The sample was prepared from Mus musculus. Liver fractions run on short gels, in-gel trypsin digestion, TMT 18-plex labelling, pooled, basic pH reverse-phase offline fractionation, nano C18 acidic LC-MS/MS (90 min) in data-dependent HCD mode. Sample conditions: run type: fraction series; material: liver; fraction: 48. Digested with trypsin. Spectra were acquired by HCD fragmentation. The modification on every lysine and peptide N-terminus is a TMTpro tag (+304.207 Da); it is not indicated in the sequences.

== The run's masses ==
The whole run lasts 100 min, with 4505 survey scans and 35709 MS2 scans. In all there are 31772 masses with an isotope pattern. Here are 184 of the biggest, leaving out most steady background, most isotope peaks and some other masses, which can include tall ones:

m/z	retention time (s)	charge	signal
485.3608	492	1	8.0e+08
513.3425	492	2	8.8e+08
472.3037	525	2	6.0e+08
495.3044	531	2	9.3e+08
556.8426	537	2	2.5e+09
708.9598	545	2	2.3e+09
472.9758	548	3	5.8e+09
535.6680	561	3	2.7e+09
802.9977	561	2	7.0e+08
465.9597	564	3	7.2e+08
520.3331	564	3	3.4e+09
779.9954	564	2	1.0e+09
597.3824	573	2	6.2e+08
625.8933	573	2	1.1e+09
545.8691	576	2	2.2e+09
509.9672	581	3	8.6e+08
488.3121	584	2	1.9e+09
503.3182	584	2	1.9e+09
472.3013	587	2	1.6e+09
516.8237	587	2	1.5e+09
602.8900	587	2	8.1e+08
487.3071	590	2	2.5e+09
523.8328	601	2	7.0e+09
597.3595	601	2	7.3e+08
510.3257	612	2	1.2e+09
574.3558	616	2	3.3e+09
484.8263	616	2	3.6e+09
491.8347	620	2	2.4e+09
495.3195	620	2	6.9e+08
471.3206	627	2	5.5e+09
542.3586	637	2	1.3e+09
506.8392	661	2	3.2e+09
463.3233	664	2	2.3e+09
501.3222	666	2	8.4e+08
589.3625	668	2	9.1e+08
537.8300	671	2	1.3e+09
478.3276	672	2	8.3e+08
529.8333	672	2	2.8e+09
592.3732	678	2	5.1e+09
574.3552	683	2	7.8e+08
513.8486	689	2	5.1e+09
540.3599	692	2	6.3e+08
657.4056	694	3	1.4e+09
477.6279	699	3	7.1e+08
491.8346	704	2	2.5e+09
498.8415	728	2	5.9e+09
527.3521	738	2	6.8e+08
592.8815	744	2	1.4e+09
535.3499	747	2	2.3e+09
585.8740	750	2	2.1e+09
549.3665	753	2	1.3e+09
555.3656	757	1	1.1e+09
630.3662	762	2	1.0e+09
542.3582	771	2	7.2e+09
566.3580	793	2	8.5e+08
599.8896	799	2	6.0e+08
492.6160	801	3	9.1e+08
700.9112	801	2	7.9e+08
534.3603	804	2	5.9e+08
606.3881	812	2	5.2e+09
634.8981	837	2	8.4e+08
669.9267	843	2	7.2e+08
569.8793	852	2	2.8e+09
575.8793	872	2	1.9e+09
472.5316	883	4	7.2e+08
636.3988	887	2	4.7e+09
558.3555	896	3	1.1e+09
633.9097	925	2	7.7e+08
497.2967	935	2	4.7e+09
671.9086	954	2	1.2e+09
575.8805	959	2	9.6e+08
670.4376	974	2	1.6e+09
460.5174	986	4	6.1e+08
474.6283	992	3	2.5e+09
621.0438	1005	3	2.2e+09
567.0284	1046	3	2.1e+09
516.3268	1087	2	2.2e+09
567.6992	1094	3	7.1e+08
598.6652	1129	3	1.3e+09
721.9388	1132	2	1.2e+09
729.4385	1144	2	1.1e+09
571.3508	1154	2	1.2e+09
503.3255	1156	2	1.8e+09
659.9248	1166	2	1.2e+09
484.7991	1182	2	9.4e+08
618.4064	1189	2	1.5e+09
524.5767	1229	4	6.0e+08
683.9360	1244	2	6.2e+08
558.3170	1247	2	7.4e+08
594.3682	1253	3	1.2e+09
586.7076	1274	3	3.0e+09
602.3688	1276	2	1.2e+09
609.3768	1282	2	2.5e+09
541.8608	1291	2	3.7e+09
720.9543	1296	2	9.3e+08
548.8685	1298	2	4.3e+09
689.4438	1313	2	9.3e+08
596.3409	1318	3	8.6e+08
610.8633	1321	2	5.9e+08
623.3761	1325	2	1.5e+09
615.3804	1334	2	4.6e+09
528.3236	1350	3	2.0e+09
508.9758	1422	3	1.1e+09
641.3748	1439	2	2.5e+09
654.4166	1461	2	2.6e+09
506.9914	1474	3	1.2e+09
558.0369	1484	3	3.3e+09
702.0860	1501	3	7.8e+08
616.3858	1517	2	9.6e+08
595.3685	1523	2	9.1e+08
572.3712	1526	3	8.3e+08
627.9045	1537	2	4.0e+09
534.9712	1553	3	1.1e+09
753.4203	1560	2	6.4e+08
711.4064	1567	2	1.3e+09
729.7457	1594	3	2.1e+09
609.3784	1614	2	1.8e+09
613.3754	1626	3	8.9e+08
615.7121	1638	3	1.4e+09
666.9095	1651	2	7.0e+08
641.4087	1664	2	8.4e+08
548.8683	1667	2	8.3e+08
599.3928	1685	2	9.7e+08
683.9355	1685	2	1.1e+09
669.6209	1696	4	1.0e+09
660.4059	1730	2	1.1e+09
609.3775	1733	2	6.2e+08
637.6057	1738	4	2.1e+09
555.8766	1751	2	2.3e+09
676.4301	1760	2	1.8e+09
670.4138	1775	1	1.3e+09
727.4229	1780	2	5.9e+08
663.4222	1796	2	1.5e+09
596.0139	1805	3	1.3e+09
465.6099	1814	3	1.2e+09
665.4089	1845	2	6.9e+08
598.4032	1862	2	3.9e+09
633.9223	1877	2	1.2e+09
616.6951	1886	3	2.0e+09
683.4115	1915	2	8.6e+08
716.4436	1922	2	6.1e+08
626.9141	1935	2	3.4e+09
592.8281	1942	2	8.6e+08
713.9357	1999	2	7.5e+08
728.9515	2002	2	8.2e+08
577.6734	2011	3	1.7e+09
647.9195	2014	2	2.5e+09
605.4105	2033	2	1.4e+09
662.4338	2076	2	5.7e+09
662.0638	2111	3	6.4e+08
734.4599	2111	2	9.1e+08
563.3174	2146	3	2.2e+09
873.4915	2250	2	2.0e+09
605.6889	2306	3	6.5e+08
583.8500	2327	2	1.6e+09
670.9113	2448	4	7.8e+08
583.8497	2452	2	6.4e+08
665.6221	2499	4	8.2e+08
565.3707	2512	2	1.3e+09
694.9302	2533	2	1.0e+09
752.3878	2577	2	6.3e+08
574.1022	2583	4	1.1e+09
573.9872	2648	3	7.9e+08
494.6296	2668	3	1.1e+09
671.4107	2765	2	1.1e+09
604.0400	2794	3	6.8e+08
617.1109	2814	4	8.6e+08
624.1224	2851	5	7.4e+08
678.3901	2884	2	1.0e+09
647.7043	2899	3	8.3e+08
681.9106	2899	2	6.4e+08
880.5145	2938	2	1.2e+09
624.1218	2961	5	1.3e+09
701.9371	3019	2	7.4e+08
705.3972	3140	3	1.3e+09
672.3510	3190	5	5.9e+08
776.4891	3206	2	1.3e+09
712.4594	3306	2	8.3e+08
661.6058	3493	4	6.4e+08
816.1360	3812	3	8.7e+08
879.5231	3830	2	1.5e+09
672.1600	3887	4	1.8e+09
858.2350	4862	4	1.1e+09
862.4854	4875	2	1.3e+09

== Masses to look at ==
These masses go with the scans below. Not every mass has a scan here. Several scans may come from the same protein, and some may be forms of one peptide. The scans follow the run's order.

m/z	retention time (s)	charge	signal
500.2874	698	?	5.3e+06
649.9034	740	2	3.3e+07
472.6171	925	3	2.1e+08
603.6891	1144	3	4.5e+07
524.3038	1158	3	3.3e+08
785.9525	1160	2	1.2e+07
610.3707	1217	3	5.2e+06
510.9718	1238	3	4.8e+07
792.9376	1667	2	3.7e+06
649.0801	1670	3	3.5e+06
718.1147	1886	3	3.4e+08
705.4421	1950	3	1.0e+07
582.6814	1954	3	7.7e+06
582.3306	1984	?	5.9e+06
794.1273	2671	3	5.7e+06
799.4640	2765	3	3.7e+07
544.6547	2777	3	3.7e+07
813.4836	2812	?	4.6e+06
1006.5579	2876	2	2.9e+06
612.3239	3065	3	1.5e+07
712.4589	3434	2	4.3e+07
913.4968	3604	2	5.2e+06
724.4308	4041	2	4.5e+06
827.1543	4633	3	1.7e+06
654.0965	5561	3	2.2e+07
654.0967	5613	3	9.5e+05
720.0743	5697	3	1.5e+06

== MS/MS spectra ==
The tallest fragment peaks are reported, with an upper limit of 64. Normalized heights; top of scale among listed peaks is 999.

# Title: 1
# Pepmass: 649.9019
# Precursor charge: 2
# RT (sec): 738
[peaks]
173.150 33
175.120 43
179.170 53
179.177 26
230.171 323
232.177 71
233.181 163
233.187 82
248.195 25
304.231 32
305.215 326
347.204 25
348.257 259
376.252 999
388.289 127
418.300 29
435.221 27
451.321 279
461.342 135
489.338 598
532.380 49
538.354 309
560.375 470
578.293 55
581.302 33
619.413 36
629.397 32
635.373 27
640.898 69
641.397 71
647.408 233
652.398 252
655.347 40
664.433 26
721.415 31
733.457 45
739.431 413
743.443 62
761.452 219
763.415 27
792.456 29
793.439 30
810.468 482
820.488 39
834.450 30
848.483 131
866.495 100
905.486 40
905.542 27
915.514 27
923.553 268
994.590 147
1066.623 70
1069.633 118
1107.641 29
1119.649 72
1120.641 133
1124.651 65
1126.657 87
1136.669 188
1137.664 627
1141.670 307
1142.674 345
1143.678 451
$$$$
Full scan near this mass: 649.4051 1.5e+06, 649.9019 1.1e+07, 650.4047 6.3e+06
Peaks accounted for: 451.321 y1 +K, 538.354 y2 +S, 652.398 y3 +N, 739.431 y4 +S, 810.468 y5 +A, 923.553 y6 +I, 376.252 b1 +A, 489.338 b2 +I, 560.375 b3 +A, 647.408 b4 +S, 761.452 b5 +N, 848.483 b6 +S, 635.373 y3-NH3, 721.415 y4-H2O, 792.456 y5-H2O, 793.439 y5-NH3, 905.542 y6-H2O, 629.397 b4-H2O, 743.443 b5-H2O, 348.257 a1, 461.342 a2, 532.380 a3, 619.413 a4, 733.457 a5, 820.488 a6, 640.898 prec-H2O++, 305.215 tag ion, 641.397 prec-H2O++ isotope
What it could be:
1. AIASNSK - 0.99

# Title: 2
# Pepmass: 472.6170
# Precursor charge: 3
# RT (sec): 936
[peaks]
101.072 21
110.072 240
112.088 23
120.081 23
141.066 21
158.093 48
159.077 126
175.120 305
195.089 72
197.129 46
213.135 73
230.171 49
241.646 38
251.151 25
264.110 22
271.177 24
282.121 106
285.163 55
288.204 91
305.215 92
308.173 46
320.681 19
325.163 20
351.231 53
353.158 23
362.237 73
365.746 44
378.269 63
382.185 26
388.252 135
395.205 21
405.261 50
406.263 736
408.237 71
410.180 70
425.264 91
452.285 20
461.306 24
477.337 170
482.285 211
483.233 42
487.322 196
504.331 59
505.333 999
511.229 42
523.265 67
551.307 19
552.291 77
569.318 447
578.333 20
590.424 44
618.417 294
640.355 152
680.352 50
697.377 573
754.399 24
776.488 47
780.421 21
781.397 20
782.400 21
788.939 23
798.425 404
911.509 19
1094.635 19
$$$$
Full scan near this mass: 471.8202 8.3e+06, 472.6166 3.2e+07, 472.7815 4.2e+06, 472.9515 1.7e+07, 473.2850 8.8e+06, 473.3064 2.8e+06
Peaks accounted for: 175.120 y1 +R, 288.204 y2 +L, 425.264 y3 +H, 213.135 y3++, 482.285 y4 +G, 241.646 y4++, 569.318 y5 +S, 285.163 y5++, 640.355 y6 +A, 320.681 y6++, 697.377 y7 +G, 798.425 y8 +T, 911.509 y9 +L, 406.263 b1 +T, 505.333 b2 +V, 618.417 b3 +L, 776.488 b5 +TG, 158.093 y1-NH3, 271.177 y2-NH3, 408.237 y3-NH3, 551.307 y5-H2O, 552.291 y5-NH3, 680.352 y7-NH3, 780.421 y8-H2O, 781.397 y8-NH3, 487.322 b2-H2O, 378.269 a1, 477.337 a2, 590.424 a3, 141.066 internal TG-H2O, 159.077 internal TG, 195.089 internal GH, 251.151 internal HL, 264.110 internal SGH-H2O, 282.121 internal SGH, 308.173 internal GHL, 353.158 internal ASGH, 395.205 internal SGHL, 110.072 Imm-H, 112.088 Imm-R-NH3, 305.215 tag ion, 782.400 y8-NH3 isotope
What it could be:
1. TVLTGASGHLR - 0.99

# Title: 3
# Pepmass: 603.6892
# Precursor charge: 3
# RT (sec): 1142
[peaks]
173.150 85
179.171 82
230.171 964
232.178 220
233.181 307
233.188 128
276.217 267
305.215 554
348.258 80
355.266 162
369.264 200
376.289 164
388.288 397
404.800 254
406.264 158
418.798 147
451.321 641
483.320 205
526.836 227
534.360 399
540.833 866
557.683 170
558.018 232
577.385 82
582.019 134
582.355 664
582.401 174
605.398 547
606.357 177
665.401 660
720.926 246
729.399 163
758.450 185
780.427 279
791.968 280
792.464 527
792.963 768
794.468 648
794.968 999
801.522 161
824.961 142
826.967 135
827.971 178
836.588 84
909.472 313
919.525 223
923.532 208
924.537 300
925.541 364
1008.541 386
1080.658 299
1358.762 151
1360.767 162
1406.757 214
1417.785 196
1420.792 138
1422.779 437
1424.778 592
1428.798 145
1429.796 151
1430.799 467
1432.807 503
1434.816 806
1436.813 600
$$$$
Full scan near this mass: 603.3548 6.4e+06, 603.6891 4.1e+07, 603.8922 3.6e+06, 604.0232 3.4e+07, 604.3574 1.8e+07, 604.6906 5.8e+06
Peaks accounted for: 451.321 y1 +K, 729.399 y3 +M(+15.99)M, 369.264 b1++ +K, 836.588 b2 +V, 418.798 b2++, 483.320 b3++ +E, 1080.658 b4 +D, 540.833 b4++, 665.401 y3-CH4SO, 780.427 y4-CH4SO, 909.472 y5-CH4SO, 1008.541 y6-CH4SO, 582.355 prec-CH4SO+++, 305.215 tag ion
What it could be:
1. KVEDM(+15.99)MK - 0.90
2. KVEDMM(+15.99)K - 0.10
The fragments leave the site open.

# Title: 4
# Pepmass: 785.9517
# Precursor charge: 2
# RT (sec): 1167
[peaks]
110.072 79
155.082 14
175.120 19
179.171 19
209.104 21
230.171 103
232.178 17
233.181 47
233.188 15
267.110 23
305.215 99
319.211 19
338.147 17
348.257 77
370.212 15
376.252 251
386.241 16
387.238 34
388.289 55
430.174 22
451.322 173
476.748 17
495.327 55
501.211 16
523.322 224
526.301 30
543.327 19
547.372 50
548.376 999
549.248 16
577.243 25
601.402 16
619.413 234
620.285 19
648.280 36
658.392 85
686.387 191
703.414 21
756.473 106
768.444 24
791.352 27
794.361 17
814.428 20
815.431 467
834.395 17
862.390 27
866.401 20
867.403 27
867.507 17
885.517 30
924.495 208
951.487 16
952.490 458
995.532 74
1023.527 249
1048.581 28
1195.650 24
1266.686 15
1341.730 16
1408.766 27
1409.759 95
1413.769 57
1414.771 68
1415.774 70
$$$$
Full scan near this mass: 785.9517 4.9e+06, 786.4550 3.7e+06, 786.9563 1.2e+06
Peaks accounted for: 451.322 y1 +K, 548.376 y2 +P, 619.413 y3 +A, 756.473 y4 +H, 885.517 y5 +E, 1048.581 y6 +Y, 1195.650 y7 +F, 376.252 b1 +A, 523.322 b2 +F, 686.387 b3 +Y, 815.431 b4 +E, 952.490 b5 +H, 476.748 b5++, 1023.527 b6 +A, 601.402 y3-H2O, 867.507 y5-H2O, 348.257 a1, 495.327 a2, 658.392 a3, 924.495 a5, 995.532 a6, 209.104 internal HA, 267.110 internal EH, 338.147 internal EHA, 430.174 internal YEH, 501.211 internal YEHA, 577.243 internal FYEH, 110.072 Imm-H, 305.215 tag ion
What it could be:
1. AFYEHAPK - 0.99

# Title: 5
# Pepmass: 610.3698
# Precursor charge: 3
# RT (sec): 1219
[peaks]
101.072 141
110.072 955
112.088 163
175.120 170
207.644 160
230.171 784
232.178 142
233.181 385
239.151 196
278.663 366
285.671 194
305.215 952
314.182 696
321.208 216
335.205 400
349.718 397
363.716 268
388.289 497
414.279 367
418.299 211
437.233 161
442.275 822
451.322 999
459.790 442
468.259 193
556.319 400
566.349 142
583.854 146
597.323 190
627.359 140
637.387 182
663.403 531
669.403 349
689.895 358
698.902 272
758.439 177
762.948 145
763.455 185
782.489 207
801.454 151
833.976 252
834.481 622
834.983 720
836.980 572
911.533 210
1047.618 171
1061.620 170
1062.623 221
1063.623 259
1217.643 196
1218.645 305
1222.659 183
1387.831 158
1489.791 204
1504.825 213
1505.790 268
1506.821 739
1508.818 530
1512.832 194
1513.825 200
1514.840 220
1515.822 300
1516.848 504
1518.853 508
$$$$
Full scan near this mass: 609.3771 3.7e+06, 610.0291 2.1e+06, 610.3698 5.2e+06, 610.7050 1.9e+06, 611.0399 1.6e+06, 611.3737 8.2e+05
Peaks accounted for: 451.322 y1 +K, 566.349 y2 +D, 663.403 y3 +P, 459.790 y5++ +VR, 1047.618 y6 +E, 1387.831 y9 +NLI, 442.275 b1 +H, 556.319 b2 +N, 278.663 b2++, 669.403 b3 +L, 335.205 b3++, 782.489 b4 +I, 911.533 b5 +E, 583.854 b7++ +VR, 689.895 b9++ +PD, 414.279 a1, 468.259 internal VRPD, 110.072 Imm-H, 112.088 Imm-R-NH3, 305.215 tag ion
What it could be:
1. HNLIEVRPDK - 0.99

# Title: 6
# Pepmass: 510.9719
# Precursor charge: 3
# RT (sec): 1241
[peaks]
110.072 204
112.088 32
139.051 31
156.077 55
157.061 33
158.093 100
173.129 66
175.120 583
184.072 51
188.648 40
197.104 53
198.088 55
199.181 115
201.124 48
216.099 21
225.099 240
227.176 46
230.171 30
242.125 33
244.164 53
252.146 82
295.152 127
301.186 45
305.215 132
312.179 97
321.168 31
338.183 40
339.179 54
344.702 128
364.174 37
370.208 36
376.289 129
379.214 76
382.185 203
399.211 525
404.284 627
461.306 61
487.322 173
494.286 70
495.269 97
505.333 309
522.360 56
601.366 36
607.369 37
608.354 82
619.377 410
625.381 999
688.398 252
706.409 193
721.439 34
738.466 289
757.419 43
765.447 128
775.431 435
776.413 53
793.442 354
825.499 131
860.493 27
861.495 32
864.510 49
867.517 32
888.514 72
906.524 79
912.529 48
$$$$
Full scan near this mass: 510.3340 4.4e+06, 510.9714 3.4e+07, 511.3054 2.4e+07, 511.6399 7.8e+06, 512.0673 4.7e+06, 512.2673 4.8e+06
Peaks accounted for: 175.120 y1 +R, 312.179 y2 +H, 399.211 y3 +S, 625.381 y5 +II, 738.466 y6 +I, 825.499 y7 +S, 912.529 y8 +S, 404.284 b1 +V, 505.333 b2 +T, 619.377 b3 +N, 706.409 b4 +S, 793.442 b5 +S, 906.524 b6 +I, 158.093 y1-NH3, 295.152 y2-NH3, 382.185 y3-NH3, 494.286 y4-H2O, 495.269 y4-NH3, 607.369 y5-H2O, 608.354 y5-NH3, 721.439 y6-NH3, 487.322 b2-H2O, 601.366 b3-H2O, 688.398 b4-H2O, 775.431 b5-H2O, 776.413 b5-NH3, 888.514 b6-H2O, 376.289 a1, 765.447 a5, 173.129 internal SI-CO, 197.104 internal SH-CO, 198.088 internal TN-H2O, 199.181 internal II-CO, 201.124 internal SI, 216.099 internal TN, 225.099 internal SH, 227.176 internal II, 338.183 internal ISH, 110.072 Imm-H, 112.088 Imm-R-NH3, 305.215 tag ion
What it could be:
1. VTNSSIIISHR - 0.99

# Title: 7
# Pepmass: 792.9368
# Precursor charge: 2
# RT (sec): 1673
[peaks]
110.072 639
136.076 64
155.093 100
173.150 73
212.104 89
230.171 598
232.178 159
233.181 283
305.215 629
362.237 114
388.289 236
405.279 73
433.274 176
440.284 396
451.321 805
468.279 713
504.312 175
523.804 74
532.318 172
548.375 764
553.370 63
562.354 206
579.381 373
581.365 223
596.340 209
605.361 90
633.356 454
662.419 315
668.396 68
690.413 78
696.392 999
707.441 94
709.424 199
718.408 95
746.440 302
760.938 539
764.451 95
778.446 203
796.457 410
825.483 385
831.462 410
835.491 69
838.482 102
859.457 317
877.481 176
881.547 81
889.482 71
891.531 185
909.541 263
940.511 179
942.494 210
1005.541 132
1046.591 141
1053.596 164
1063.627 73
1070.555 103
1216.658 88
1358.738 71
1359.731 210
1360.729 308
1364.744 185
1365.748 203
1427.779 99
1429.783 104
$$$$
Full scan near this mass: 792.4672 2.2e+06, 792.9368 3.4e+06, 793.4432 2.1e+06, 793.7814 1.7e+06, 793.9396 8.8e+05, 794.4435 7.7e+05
Peaks accounted for: 451.321 y1 +K, 579.381 y2 +Q, 889.482 y4 +YM(+15.99), 468.279 b1 +Y, 581.365 b2 +L, 696.392 b3 +D, 859.457 b4 +Y, 562.354 y2-NH3, 662.419 y3-CH4SO, 825.483 y4-CH4SO, 940.511 y5-CH4SO, 1053.596 y6-CH4SO, 942.494 b5-CH4SO, 1070.555 b6-CH4SO, 440.284 a1, 553.370 a2, 668.396 a3, 831.462 a4, 760.938 prec-CH4SO++, 136.076 Imm-Y, 305.215 tag ion
What it could be:
1. YLDYM(+15.99)QK - 0.99
Probably mixed in: GAAELMQQK [z=2] - 433.274 b2, 504.312 b3, 633.356 b4, 707.441 y3, 746.440 b5, 838.482 y4, 877.481 b6, 1005.541 b7

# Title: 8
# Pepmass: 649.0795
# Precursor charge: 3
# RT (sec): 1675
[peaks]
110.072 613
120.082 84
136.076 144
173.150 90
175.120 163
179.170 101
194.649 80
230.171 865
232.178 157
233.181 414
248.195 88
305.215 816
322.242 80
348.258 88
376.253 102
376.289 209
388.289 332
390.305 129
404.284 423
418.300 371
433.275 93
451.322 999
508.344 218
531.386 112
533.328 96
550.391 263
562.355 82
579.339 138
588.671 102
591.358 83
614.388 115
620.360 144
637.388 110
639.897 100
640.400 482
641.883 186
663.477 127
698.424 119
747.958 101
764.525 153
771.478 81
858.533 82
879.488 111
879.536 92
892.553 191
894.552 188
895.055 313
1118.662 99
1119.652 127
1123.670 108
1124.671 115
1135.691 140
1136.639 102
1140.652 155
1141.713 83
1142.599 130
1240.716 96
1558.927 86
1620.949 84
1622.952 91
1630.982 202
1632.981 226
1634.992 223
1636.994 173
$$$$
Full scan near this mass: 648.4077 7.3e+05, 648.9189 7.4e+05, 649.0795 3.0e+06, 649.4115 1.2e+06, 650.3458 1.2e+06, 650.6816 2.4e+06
Peaks accounted for: 451.322 y1 +K, 550.391 y2 +V, 663.477 y3 +I, 764.525 y4 +T, 771.478 y8++, 404.284 b1 +V, 620.360 b3 +SE, 591.358 b5++ +KE, 641.883 b6++ +T, 698.424 b7++ +I, 747.958 b8++ +V, 376.289 a1, 305.215 tag ion
What it could be:
1. VSEKETIVK - 0.99

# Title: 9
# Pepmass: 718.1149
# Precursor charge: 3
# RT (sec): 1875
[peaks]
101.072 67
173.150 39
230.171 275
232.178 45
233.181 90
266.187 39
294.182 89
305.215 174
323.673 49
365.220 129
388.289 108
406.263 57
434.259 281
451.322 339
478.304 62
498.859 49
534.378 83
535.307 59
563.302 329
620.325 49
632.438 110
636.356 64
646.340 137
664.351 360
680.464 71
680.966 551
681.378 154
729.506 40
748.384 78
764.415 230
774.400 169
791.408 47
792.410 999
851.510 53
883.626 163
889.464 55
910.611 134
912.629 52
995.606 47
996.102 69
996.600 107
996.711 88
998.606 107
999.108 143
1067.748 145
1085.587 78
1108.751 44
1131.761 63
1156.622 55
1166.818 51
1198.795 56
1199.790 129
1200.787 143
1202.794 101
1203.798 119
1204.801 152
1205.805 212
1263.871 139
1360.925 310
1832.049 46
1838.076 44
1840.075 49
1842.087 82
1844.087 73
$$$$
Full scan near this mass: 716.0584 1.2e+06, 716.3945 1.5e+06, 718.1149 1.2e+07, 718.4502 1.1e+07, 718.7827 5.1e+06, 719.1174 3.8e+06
Peaks accounted for: 451.322 y1 +K, 883.626 y2 +K, 996.711 y3 +L, 498.859 y3++, 1067.748 y4 +A, 534.378 y4++, 1166.818 y5 +V, 1263.871 y6 +P, 632.438 y6++, 1360.925 y7 +P, 680.966 y7++, 434.259 b1 +E, 563.302 b2 +E, 664.351 b3 +T, 792.410 b4 +Q, 889.464 b5 +P, 1085.587 b7 +PV, 1156.622 b8 +A, 851.510 b10++ +LK, 646.340 b3-H2O, 774.400 b4-H2O, 406.263 a1, 535.307 a2, 636.356 a3, 764.415 a4, 294.182 internal PPV, 365.220 internal PPVA, 478.304 internal PPVAL, 910.611 internal PPVALK, 101.072 Imm-Q, 305.215 tag ion
What it could be:
1. EETQPPVALKK - 0.99

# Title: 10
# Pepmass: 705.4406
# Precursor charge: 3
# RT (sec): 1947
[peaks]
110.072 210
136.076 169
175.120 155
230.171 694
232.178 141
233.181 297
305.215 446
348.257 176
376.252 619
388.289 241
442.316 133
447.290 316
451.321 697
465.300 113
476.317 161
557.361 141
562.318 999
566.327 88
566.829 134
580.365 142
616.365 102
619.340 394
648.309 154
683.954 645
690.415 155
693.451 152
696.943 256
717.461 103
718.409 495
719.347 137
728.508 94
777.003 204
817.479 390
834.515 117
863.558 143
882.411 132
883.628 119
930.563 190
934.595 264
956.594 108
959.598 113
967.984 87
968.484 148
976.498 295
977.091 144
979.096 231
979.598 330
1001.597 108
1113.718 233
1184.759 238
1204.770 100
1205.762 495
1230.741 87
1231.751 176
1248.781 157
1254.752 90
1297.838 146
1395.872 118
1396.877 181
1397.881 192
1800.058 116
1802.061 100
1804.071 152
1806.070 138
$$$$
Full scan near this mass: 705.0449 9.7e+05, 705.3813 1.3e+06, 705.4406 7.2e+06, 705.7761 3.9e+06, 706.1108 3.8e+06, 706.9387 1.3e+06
Peaks accounted for: 451.321 y1 +K, 580.365 y2 +E, 1184.759 y5 +KTA, 1297.838 y6 +L, 718.409 b4, 817.479 b5 +V, 930.563 b6 +L, 690.415 a4, 305.215 tag ion
What it could be:
1. LNADVLKTAEK - 0.60

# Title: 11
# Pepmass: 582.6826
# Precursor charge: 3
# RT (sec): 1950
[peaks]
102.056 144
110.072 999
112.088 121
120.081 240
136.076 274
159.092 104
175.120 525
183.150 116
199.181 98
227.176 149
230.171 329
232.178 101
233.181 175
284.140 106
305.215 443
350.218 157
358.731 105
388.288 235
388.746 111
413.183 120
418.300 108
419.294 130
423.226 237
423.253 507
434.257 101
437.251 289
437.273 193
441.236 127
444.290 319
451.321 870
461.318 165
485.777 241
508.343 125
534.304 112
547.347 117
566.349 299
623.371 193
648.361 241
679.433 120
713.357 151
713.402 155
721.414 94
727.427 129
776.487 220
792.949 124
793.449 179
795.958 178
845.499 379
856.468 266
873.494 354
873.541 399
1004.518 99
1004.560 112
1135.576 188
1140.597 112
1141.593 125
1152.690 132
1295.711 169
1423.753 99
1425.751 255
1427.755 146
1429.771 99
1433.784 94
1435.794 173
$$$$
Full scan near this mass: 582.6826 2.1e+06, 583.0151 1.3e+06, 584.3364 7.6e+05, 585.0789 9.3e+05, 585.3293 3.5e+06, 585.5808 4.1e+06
Peaks accounted for: 451.321 y1 +K, 566.349 y2 +D, 679.433 y3 +L, 776.487 y4 +P, 388.746 y4++, 873.541 y5 +P, 437.273 y5++, 461.318 b1 +R, 873.494 b4 +PWE, 437.251 b4++, 485.777 b5++ +P, 534.304 b6++ +P, 1295.711 b8 +LD, 648.361 b8++, 727.427 b3-NH3, 856.468 b4-NH3, 845.499 a4, 413.183 internal PWE, 423.226 internal PPLD, 102.056 Imm-E, 112.088 Imm-R-NH3, 159.092 Imm-W, 305.215 tag ion
What it could be:
1. RPWEPPLDK - 0.99

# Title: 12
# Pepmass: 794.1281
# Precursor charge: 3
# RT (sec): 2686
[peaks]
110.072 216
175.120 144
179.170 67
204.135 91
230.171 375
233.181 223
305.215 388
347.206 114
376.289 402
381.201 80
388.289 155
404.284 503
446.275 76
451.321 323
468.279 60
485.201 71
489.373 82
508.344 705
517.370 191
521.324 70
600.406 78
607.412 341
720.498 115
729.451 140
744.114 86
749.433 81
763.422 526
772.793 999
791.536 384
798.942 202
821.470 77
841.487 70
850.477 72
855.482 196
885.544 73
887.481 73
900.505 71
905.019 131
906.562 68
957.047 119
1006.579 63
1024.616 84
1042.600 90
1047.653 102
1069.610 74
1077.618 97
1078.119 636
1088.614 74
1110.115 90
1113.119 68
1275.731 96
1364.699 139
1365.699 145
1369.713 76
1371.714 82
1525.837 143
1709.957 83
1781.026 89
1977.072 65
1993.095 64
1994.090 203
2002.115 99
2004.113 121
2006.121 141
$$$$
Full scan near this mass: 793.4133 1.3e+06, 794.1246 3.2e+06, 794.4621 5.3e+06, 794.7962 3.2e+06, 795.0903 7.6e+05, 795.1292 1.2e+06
Peaks accounted for: 451.321 y1 +K, 508.344 y2 +G, 607.412 y3 +V, 720.498 y4 +L, 791.536 y5 +A, 906.562 y6 +D, 1275.731 y10, 1977.072 y16, 404.284 b1 +V, 517.370 b2 +L, 850.477 b5 +M(+15.99)EG, 887.481 b14++, 600.406 b3-CH4SO, 729.451 b4-CH4SO, 885.544 b6-CH4SO, 1088.614 b7-NH3, 1525.837 b12-CH4SO, 1709.957 b14-CH4SO, 376.289 a1, 489.373 a2, 772.793 prec-CH4SO+++, 485.201 internal PSNAD, 305.215 tag ion
What it could be:
1. VLM(+15.99)EGVRPSNADALVGK - 0.99

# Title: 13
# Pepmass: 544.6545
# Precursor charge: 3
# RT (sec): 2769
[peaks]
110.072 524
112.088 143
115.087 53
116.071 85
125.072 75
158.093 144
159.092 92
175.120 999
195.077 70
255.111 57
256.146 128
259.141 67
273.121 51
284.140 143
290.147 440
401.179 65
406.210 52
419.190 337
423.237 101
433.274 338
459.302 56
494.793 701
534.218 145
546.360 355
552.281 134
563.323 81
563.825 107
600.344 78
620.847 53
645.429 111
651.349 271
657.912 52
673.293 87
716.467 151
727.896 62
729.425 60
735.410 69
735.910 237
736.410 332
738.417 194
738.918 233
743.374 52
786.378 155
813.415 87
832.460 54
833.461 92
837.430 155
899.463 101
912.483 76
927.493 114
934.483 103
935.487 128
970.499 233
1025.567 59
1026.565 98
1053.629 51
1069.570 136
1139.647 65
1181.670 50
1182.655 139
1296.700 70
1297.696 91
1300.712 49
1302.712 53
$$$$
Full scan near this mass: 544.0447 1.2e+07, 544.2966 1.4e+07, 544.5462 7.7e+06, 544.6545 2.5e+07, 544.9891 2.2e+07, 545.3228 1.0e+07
Peaks accounted for: 175.120 y1 +R, 290.147 y2 +D, 419.190 y3 +E, 534.218 y4 +D, 600.344 y10++, 433.274 b1 +Q, 546.360 b2 +L, 645.429 b3 +V, 716.467 b4 +A, 729.425 b10++, 158.093 y1-NH3, 273.121 y2-NH3, 401.179 y3-H2O, 673.293 y5-NH3, 786.378 y6-NH3, 899.463 y7-NH3, 970.499 y8-NH3, 1069.570 y9-NH3, 1181.670 y10-H2O, 1182.655 y10-NH3, 112.088 Imm-R-NH3
What it could be:
1. QLVALLRDEDR - 0.99

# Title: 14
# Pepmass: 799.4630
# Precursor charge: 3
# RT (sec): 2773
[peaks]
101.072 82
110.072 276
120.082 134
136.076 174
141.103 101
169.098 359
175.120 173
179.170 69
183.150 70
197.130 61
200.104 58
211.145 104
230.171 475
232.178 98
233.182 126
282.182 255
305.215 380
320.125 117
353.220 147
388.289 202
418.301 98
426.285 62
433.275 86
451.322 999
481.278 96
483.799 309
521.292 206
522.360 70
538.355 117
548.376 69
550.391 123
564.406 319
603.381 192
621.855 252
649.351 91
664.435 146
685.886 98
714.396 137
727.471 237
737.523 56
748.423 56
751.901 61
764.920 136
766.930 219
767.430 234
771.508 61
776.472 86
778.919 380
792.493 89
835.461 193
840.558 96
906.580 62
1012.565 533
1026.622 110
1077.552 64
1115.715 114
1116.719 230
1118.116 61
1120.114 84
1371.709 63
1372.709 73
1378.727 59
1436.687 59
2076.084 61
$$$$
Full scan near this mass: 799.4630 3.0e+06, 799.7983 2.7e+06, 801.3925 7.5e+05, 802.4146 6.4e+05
Peaks accounted for: 451.322 y1 +K, 564.406 y2 +L, 727.471 y3 +Y, 840.558 y4 +L, 1026.622 y6 +GE, 737.523 b1 +K, 426.285 b2++ +N, 483.799 b3++ +D, 621.855 b5++ +FE, 685.886 b6++ +Q, 714.396 b7++ +G, 778.919 b8++ +E, 835.461 b9++ +L, 101.072 Imm-Q, 120.082 Imm-F, 136.076 Imm-Y, 305.215 tag ion
What it could be:
1. KNDFEQGELYLK - 0.99

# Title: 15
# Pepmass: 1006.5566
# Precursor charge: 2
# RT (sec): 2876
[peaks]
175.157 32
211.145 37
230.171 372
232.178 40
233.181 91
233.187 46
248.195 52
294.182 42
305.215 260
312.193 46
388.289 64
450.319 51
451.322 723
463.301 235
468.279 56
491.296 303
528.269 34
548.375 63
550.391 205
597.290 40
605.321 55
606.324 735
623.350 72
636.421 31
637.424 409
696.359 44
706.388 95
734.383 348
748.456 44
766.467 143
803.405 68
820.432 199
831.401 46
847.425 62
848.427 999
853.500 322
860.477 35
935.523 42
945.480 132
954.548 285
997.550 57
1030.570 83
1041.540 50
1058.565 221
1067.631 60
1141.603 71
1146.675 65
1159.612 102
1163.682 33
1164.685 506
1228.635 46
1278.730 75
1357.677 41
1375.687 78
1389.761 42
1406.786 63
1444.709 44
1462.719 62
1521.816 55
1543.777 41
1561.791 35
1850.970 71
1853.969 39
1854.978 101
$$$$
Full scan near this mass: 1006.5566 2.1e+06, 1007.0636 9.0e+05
Peaks accounted for: 451.322 y1 +K, 550.391 y2 +V, 637.424 y3 +S, 766.467 y4 +E, 853.500 y5 +S, 954.548 y6 +T, 1067.631 y7 +L, 1164.685 y8 +P, 1278.730 y9 +N, 1406.786 y10 +Q, 1521.816 y11 +D, 491.296 b1 +W, 606.324 b2 +D, 734.383 b3 +Q, 848.427 b4 +N, 945.480 b5 +P, 1058.565 b6 +L, 1159.612 b7 +T, 1375.687 b9 +SE, 1462.719 b10 +S, 1561.791 b11 +V, 748.456 y4-H2O, 1146.675 y8-H2O, 1389.761 y10-NH3, 831.401 b4-NH3, 1041.540 b6-NH3, 1141.603 b7-H2O, 1228.635 b8-H2O, 1357.677 b9-H2O, 1444.709 b10-H2O, 1543.777 b11-H2O, 463.301 a1, 706.388 a3, 820.432 a4, 1030.570 a6, 997.550 prec-H2O++, 211.145 internal PL, 294.182 internal PLT-H2O, 312.193 internal PLT, 528.269 internal PLTSE, 305.215 tag ion
What it could be:
1. WDQNPLTSESVK - 0.99

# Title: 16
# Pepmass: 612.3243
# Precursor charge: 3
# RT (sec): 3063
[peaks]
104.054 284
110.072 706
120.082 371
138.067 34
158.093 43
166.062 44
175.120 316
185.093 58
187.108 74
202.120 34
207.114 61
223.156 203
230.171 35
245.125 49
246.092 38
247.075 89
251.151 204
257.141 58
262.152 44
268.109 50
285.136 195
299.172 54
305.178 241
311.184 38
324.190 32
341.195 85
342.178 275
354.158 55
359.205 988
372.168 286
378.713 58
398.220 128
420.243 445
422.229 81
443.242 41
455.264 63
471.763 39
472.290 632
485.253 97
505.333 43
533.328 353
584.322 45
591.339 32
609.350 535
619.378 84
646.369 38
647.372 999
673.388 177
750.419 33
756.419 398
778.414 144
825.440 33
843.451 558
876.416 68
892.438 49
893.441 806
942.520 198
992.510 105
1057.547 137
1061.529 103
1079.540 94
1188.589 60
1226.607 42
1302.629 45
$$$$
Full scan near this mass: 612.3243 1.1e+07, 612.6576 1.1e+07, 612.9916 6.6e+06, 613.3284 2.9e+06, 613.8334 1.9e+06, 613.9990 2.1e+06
Peaks accounted for: 175.120 y1 +R, 262.152 y2 +S, 359.205 y3 +P, 472.290 y4 +L, 609.350 y5 +H, 305.178 y5++, 756.419 y6 +F, 378.713 y6++, 843.451 y7 +S, 422.229 y7++, 942.520 y8 +V, 471.763 y8++, 1057.547 y9 +D, 1188.589 y10 +M, 1302.629 y11 +N, 420.243 b1 +D, 533.328 b2 +L, 647.372 b3 +N, 778.414 b4 +M, 893.441 b5 +D, 992.510 b6 +V, 1079.540 b7 +S, 1226.607 b8 +F, 158.093 y1-NH3, 245.125 y2-NH3, 341.195 y3-H2O, 342.178 y3-NH3, 455.264 y4-NH3, 591.339 y5-H2O, 825.440 y7-H2O, 876.416 b5-NH3, 1061.529 b7-H2O, 505.333 a2, 619.378 a3, 750.419 a4, 185.093 internal PS, 187.108 internal VS, 223.156 internal HL-CO, 246.092 internal NM, 247.075 internal MD, 251.151 internal HL, 257.141 internal FH-CO, 285.136 internal FH, 354.158 internal SFH-H2O, 372.168 internal SFH, 398.220 internal FHL, 485.253 internal SFHL, 104.054 Imm-M, 110.072 Imm-H, 120.082 Imm-F
What it could be:
1. DLNMDVSFHLPSR - 0.99

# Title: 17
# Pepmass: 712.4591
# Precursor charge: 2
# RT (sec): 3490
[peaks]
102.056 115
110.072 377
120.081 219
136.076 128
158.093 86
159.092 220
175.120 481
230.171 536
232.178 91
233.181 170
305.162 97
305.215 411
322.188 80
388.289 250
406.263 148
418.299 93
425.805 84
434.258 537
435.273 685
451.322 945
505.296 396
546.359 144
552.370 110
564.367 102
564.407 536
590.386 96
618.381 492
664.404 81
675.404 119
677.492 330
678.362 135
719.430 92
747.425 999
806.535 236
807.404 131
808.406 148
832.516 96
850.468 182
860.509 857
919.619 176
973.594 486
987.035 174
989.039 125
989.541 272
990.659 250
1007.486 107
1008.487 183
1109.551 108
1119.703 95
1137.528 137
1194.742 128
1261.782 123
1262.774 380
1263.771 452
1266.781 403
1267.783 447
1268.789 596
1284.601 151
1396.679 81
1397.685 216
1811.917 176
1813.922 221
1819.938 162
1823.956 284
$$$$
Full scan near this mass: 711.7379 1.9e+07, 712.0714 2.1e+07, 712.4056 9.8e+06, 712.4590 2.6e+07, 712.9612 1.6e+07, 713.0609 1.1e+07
Peaks accounted for: 451.322 y1 +K, 564.407 y2 +I, 677.492 y3 +L, 806.535 y4 +E, 919.619 y5 +L, 990.659 y6 +A, 434.258 b1 +E, 505.296 b2 +A, 618.381 b3 +L, 747.425 b4 +E, 860.509 b5 +L, 973.594 b6 +I, 406.263 a1, 590.386 a3, 719.430 a4, 832.516 a5, 102.056 Imm-E, 305.215 tag ion
What it could be:
1. EALELIK - 0.65
2. EALELLK - 0.30
The sequence fits with Ile and with Leu.

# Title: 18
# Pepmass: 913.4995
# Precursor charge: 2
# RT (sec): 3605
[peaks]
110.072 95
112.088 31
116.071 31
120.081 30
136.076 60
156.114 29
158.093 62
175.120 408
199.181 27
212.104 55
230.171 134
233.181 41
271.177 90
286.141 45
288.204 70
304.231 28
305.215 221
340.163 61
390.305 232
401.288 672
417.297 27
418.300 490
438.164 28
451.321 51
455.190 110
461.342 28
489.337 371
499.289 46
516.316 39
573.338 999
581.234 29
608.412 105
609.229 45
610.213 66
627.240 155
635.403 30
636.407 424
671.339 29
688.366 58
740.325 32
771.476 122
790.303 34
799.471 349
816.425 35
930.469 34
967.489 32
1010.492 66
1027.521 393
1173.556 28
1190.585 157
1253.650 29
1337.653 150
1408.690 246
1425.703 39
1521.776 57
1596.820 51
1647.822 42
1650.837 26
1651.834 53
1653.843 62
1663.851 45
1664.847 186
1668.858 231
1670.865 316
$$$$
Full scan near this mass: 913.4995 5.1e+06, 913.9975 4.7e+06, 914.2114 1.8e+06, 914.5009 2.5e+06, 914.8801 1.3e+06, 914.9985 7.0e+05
Peaks accounted for: 175.120 y1 +R, 288.204 y2 +L, 401.288 y3 +I, 516.316 y4 +D, 573.338 y5 +G, 688.366 y6 +D, 816.425 y7 +Q, 930.469 y8 +N, 1027.521 y9 +P, 1190.585 y10 +Y, 1337.653 y11 +F, 1408.690 y12 +A, 418.300 b1 +L, 489.337 b2 +A, 636.407 b3 +F, 799.471 b4 +Y, 1253.650 b8, 1425.703 b10 +GD, 158.093 y1-NH3, 271.177 y2-NH3, 499.289 y4-NH3, 671.339 y6-NH3, 1010.492 y9-NH3, 1173.556 y10-NH3, 390.305 a1, 461.342 a2, 608.412 a3, 771.476 a4, 212.104 internal PN, 286.141 internal GDI, 340.163 internal PNQ, 455.190 internal PNQD, 627.240 internal PNQDGD, 112.088 Imm-R-NH3, 120.081 Imm-F, 136.076 Imm-Y, 305.215 tag ion
What it could be:
1. LAFYPNQDGDILR - 0.99

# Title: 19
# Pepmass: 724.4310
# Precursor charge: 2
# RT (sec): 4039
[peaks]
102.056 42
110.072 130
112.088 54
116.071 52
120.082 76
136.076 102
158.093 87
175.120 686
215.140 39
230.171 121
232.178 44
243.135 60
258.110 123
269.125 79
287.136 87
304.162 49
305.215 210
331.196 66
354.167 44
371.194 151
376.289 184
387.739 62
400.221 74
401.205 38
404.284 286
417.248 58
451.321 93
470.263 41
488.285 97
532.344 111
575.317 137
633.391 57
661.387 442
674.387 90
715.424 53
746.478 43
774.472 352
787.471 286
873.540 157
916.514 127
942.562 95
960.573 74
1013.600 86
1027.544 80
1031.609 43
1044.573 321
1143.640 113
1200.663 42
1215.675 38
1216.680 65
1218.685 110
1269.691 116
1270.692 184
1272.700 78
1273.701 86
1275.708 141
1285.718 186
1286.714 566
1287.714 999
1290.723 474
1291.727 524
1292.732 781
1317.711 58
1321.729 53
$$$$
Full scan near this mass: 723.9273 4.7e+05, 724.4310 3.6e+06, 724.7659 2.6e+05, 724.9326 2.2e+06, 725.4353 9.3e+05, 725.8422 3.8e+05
Peaks accounted for: 175.120 y1 +R, 304.162 y2 +E, 417.248 y3 +L, 488.285 y4 +A, 575.317 y5 +S, 674.387 y6 +V, 787.471 y7 +L, 916.514 y8 +E, 1044.573 y9 +Q, 404.284 b1 +V, 532.344 b2 +Q, 661.387 b3 +E, 774.472 b4 +L, 873.540 b5 +V, 960.573 b6 +S, 1031.609 b7 +A, 158.093 y1-NH3, 287.136 y2-NH3, 400.221 y3-NH3, 1027.544 y9-NH3, 942.562 b6-H2O, 1013.600 b7-H2O, 376.289 a1, 633.391 a3, 746.478 a4, 715.424 prec-H2O++, 371.194 internal QEL, 401.205 internal SALE, 470.263 internal QELV, 102.056 Imm-E, 112.088 Imm-R-NH3, 305.215 tag ion
What it could be:
1. VQELVSALER - 0.99

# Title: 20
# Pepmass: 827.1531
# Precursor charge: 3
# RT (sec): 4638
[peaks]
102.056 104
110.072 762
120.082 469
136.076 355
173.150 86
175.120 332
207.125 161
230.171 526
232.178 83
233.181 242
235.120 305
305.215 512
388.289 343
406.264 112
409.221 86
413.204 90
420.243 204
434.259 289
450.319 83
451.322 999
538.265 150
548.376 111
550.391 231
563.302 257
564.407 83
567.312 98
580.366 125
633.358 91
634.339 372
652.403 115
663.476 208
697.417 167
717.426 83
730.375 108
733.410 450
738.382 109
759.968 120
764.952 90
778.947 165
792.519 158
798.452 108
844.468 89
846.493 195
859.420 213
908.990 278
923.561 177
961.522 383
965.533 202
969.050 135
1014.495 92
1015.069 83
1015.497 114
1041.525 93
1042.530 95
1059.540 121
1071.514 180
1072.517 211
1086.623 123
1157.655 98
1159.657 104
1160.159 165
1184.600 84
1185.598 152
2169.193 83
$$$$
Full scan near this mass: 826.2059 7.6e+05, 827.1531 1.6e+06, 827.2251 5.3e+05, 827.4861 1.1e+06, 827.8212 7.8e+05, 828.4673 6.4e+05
Peaks accounted for: 451.322 y1 +K, 550.391 y2 +V, 663.476 y3 +L, 792.519 y4 +E, 923.561 y5 +M, 1086.623 y6 +Y, 759.968 y7++ +K, 434.259 b1 +E, 563.302 b2 +E, 634.339 b3 +A, 733.410 b4 +V, 846.493 b5 +I, 961.522 b6 +D, 697.417 b7++ +K, 778.947 b8++ +Y, 844.468 b9++ +M, 908.990 b10++ +E, 965.533 b11++ +L, 1015.069 b12++ +V, 406.264 a1, 102.056 Imm-E, 136.076 Imm-Y, 305.215 tag ion
What it could be:
1. EEAVIDKYMELVK - 0.99

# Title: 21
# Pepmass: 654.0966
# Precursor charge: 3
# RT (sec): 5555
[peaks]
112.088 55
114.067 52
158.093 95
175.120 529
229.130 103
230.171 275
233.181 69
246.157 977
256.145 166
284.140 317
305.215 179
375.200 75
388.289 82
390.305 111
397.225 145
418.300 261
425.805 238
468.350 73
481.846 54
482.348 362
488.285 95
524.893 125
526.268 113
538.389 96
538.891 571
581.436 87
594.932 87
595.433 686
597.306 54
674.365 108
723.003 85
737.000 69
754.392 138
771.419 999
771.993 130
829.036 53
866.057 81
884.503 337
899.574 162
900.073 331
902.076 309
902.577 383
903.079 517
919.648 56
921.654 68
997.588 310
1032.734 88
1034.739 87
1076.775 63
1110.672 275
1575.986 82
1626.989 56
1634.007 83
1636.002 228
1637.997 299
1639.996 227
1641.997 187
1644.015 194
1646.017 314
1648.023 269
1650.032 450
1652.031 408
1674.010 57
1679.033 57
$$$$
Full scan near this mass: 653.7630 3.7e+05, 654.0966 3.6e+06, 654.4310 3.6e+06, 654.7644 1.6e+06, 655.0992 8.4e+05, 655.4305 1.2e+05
Peaks accounted for: 175.120 y1 +R, 246.157 y2 +A, 375.200 y3 +E, 488.285 y4 +L, 674.365 y5 +W, 771.419 y6 +P, 884.503 y7 +L, 997.588 y8 +L, 1110.672 y9 +L, 771.993 y10++ +K, 418.300 b1 +L, 425.805 b2++ +K, 482.348 b3++ +L, 1076.775 b4 +L, 538.891 b4++, 595.433 b5++ +L, 737.000 b7++ +PW, 158.093 y1-NH3, 229.130 y2-NH3, 754.392 y6-NH3, 390.305 a1, 256.145 internal PW-CO, 284.140 internal PW, 397.225 internal LPW, 526.268 internal PWLE, 597.306 internal PWLEA, 112.088 Imm-R-NH3, 305.215 tag ion
What it could be:
1. LKLLLPWLEAR - 0.99

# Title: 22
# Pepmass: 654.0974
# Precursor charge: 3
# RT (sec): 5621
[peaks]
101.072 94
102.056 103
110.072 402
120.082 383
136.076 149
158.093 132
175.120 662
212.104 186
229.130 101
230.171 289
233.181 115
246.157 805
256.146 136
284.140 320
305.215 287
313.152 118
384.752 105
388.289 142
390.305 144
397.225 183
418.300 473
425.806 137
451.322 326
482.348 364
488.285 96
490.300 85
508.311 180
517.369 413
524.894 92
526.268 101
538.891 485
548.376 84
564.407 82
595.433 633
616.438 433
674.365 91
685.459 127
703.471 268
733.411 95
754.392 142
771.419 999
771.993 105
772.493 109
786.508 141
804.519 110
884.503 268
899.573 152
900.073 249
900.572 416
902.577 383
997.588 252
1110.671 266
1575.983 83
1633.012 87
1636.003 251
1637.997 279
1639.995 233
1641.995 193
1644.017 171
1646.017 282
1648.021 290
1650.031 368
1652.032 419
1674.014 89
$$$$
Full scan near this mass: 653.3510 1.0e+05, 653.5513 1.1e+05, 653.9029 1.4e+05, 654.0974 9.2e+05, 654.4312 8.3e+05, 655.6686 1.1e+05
The same precursor as scan 21. Recurring here: scan 21's y2, y4, y5, y6, y7, y8, y9 and y10++.
Peaks accounted for: 175.120 y1 +R, 246.157 y2 +A, 488.285 y4 +LE, 674.365 y5 +W, 771.419 y6 +P, 884.503 y7 +L, 997.588 y8 +L, 1110.671 y9 +L, 771.993 y10++ +K, 418.300 b1 +L, 425.806 b2++ +K, 482.348 b3++ +L, 538.891 b4++ +L, 595.433 b5++ +L, 158.093 y1-NH3, 229.130 y2-NH3, 754.392 y6-NH3, 390.305 a1, 397.225 internal LPW, 526.268 internal PWLE, 102.056 Imm-E, 305.215 tag ion, 772.493 y10++ isotope
What it could be:
1. LKLLLPWLEAR - 0.99

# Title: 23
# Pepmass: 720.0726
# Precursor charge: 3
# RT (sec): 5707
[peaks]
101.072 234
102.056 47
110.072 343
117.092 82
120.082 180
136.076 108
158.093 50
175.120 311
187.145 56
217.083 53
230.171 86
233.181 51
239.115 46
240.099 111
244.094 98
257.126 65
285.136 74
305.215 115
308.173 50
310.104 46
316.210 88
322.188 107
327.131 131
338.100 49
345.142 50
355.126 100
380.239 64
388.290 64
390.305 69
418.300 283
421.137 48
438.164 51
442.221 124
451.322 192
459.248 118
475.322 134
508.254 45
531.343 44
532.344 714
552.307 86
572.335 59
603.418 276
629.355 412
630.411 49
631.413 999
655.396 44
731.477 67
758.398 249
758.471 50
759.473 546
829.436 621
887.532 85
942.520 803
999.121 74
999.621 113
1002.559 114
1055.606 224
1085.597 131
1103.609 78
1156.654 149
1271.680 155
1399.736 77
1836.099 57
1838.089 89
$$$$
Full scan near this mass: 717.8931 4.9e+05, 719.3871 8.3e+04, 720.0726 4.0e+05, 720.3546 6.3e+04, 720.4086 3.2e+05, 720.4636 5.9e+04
Peaks accounted for: 175.120 y1 +R, 322.188 y2 +F, 459.248 y3 +H, 572.335 y4 +L, 629.355 y5 +G, 758.398 y6 +E, 829.436 y7 +A, 942.520 y8 +L, 1055.606 y9 +I, 1156.654 y10 +T, 1271.680 y11 +D, 1399.736 y12 +Q, 418.300 b1 +I, 475.322 b2 +G, 532.344 b3 +G, 631.413 b4 +V, 759.473 b5 +Q, 887.532 b6 +Q, 1002.559 b7 +D, 1103.609 b8 +T, 158.093 y1-NH3, 442.221 y3-NH3, 1085.597 b8-H2O, 390.305 a1, 603.418 a4, 731.477 a5, 217.083 internal DT, 244.094 internal QD, 257.126 internal QQ, 285.136 internal HF, 308.173 internal GLH, 327.131 internal QDT-H2O, 345.142 internal QDT, 101.072 Imm-Q, 102.056 Imm-E, 110.072 Imm-H, 120.082 Imm-F, 305.215 tag ion
What it could be:
1. IGGVQQDTILAEGLHFR - 0.99

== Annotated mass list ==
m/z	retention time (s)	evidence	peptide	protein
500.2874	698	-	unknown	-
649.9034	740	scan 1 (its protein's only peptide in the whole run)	AIASNSK	Erlin1 (or a close relative) (rests on one peptide)
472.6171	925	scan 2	TVLTGASGHLR	C3
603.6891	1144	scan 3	KVEDM(+15.99)MK (site uncertain)	Eef2
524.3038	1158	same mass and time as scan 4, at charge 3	AFYEHAPK	C3
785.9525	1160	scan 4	AFYEHAPK	C3
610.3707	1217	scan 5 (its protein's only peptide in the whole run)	HNLIEVRPDK	Sqor (rests on one peptide)
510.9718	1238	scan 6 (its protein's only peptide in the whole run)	VTNSSIIISHR	Fbxo6 (rests on one peptide)
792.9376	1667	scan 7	YLDYM(+15.99)QK	Lactb
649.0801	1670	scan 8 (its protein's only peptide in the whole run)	VSEKETIVK	Dop1a (rests on one peptide)
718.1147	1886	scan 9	EETQPPVALKK	Serbp1
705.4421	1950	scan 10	LNADVLKTAEK (uncertain)	Gapvd1, if the peptide is right
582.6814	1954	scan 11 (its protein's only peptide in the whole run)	RPWEPPLDK	Cyp8b1 (rests on one peptide)
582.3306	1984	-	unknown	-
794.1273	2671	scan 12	VLM(+15.99)EGVRPSNADALVGK	C3
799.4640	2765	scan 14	KNDFEQGELYLK	Lactb
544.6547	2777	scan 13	QLVALLRDEDR	Epn1
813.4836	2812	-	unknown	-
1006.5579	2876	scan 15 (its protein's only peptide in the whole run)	WDQNPLTSESVK	Pgm2 (rests on one peptide)
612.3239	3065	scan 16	DLNMDVSFHLPSR	C3
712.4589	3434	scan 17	EALELIK (I or L uncertain)	C3 (or a close relative)
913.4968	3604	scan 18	LAFYPNQDGDILR	Gapvd1
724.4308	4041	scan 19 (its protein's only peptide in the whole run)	VQELVSALER	Mcc (rests on one peptide)
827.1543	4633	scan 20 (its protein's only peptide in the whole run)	EEAVIDKYMELVK	Retsat (rests on one peptide)
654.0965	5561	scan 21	LKLLLPWLEAR	Cltc
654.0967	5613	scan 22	LKLLLPWLEAR	Cltc
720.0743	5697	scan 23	IGGVQQDTILAEGLHFR	Phb2

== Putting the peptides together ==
- Scans 2, 4, 12, 16 and 17: 5 peptides of Complement C3 (C3, P01027). These scans cover residues 75-85, 209-216, 307-323, 1044-1050 and 1291-1303 of its 1663 residues. 1 of the peptides could also come from a close relative.
- Scans 7 and 14: 2 peptides of Serine beta-lactamase-like protein LACTB, mitochondrial (Lactb, Q9EP89). These scans cover residues 288-299 and 347-353 of its 551 residues.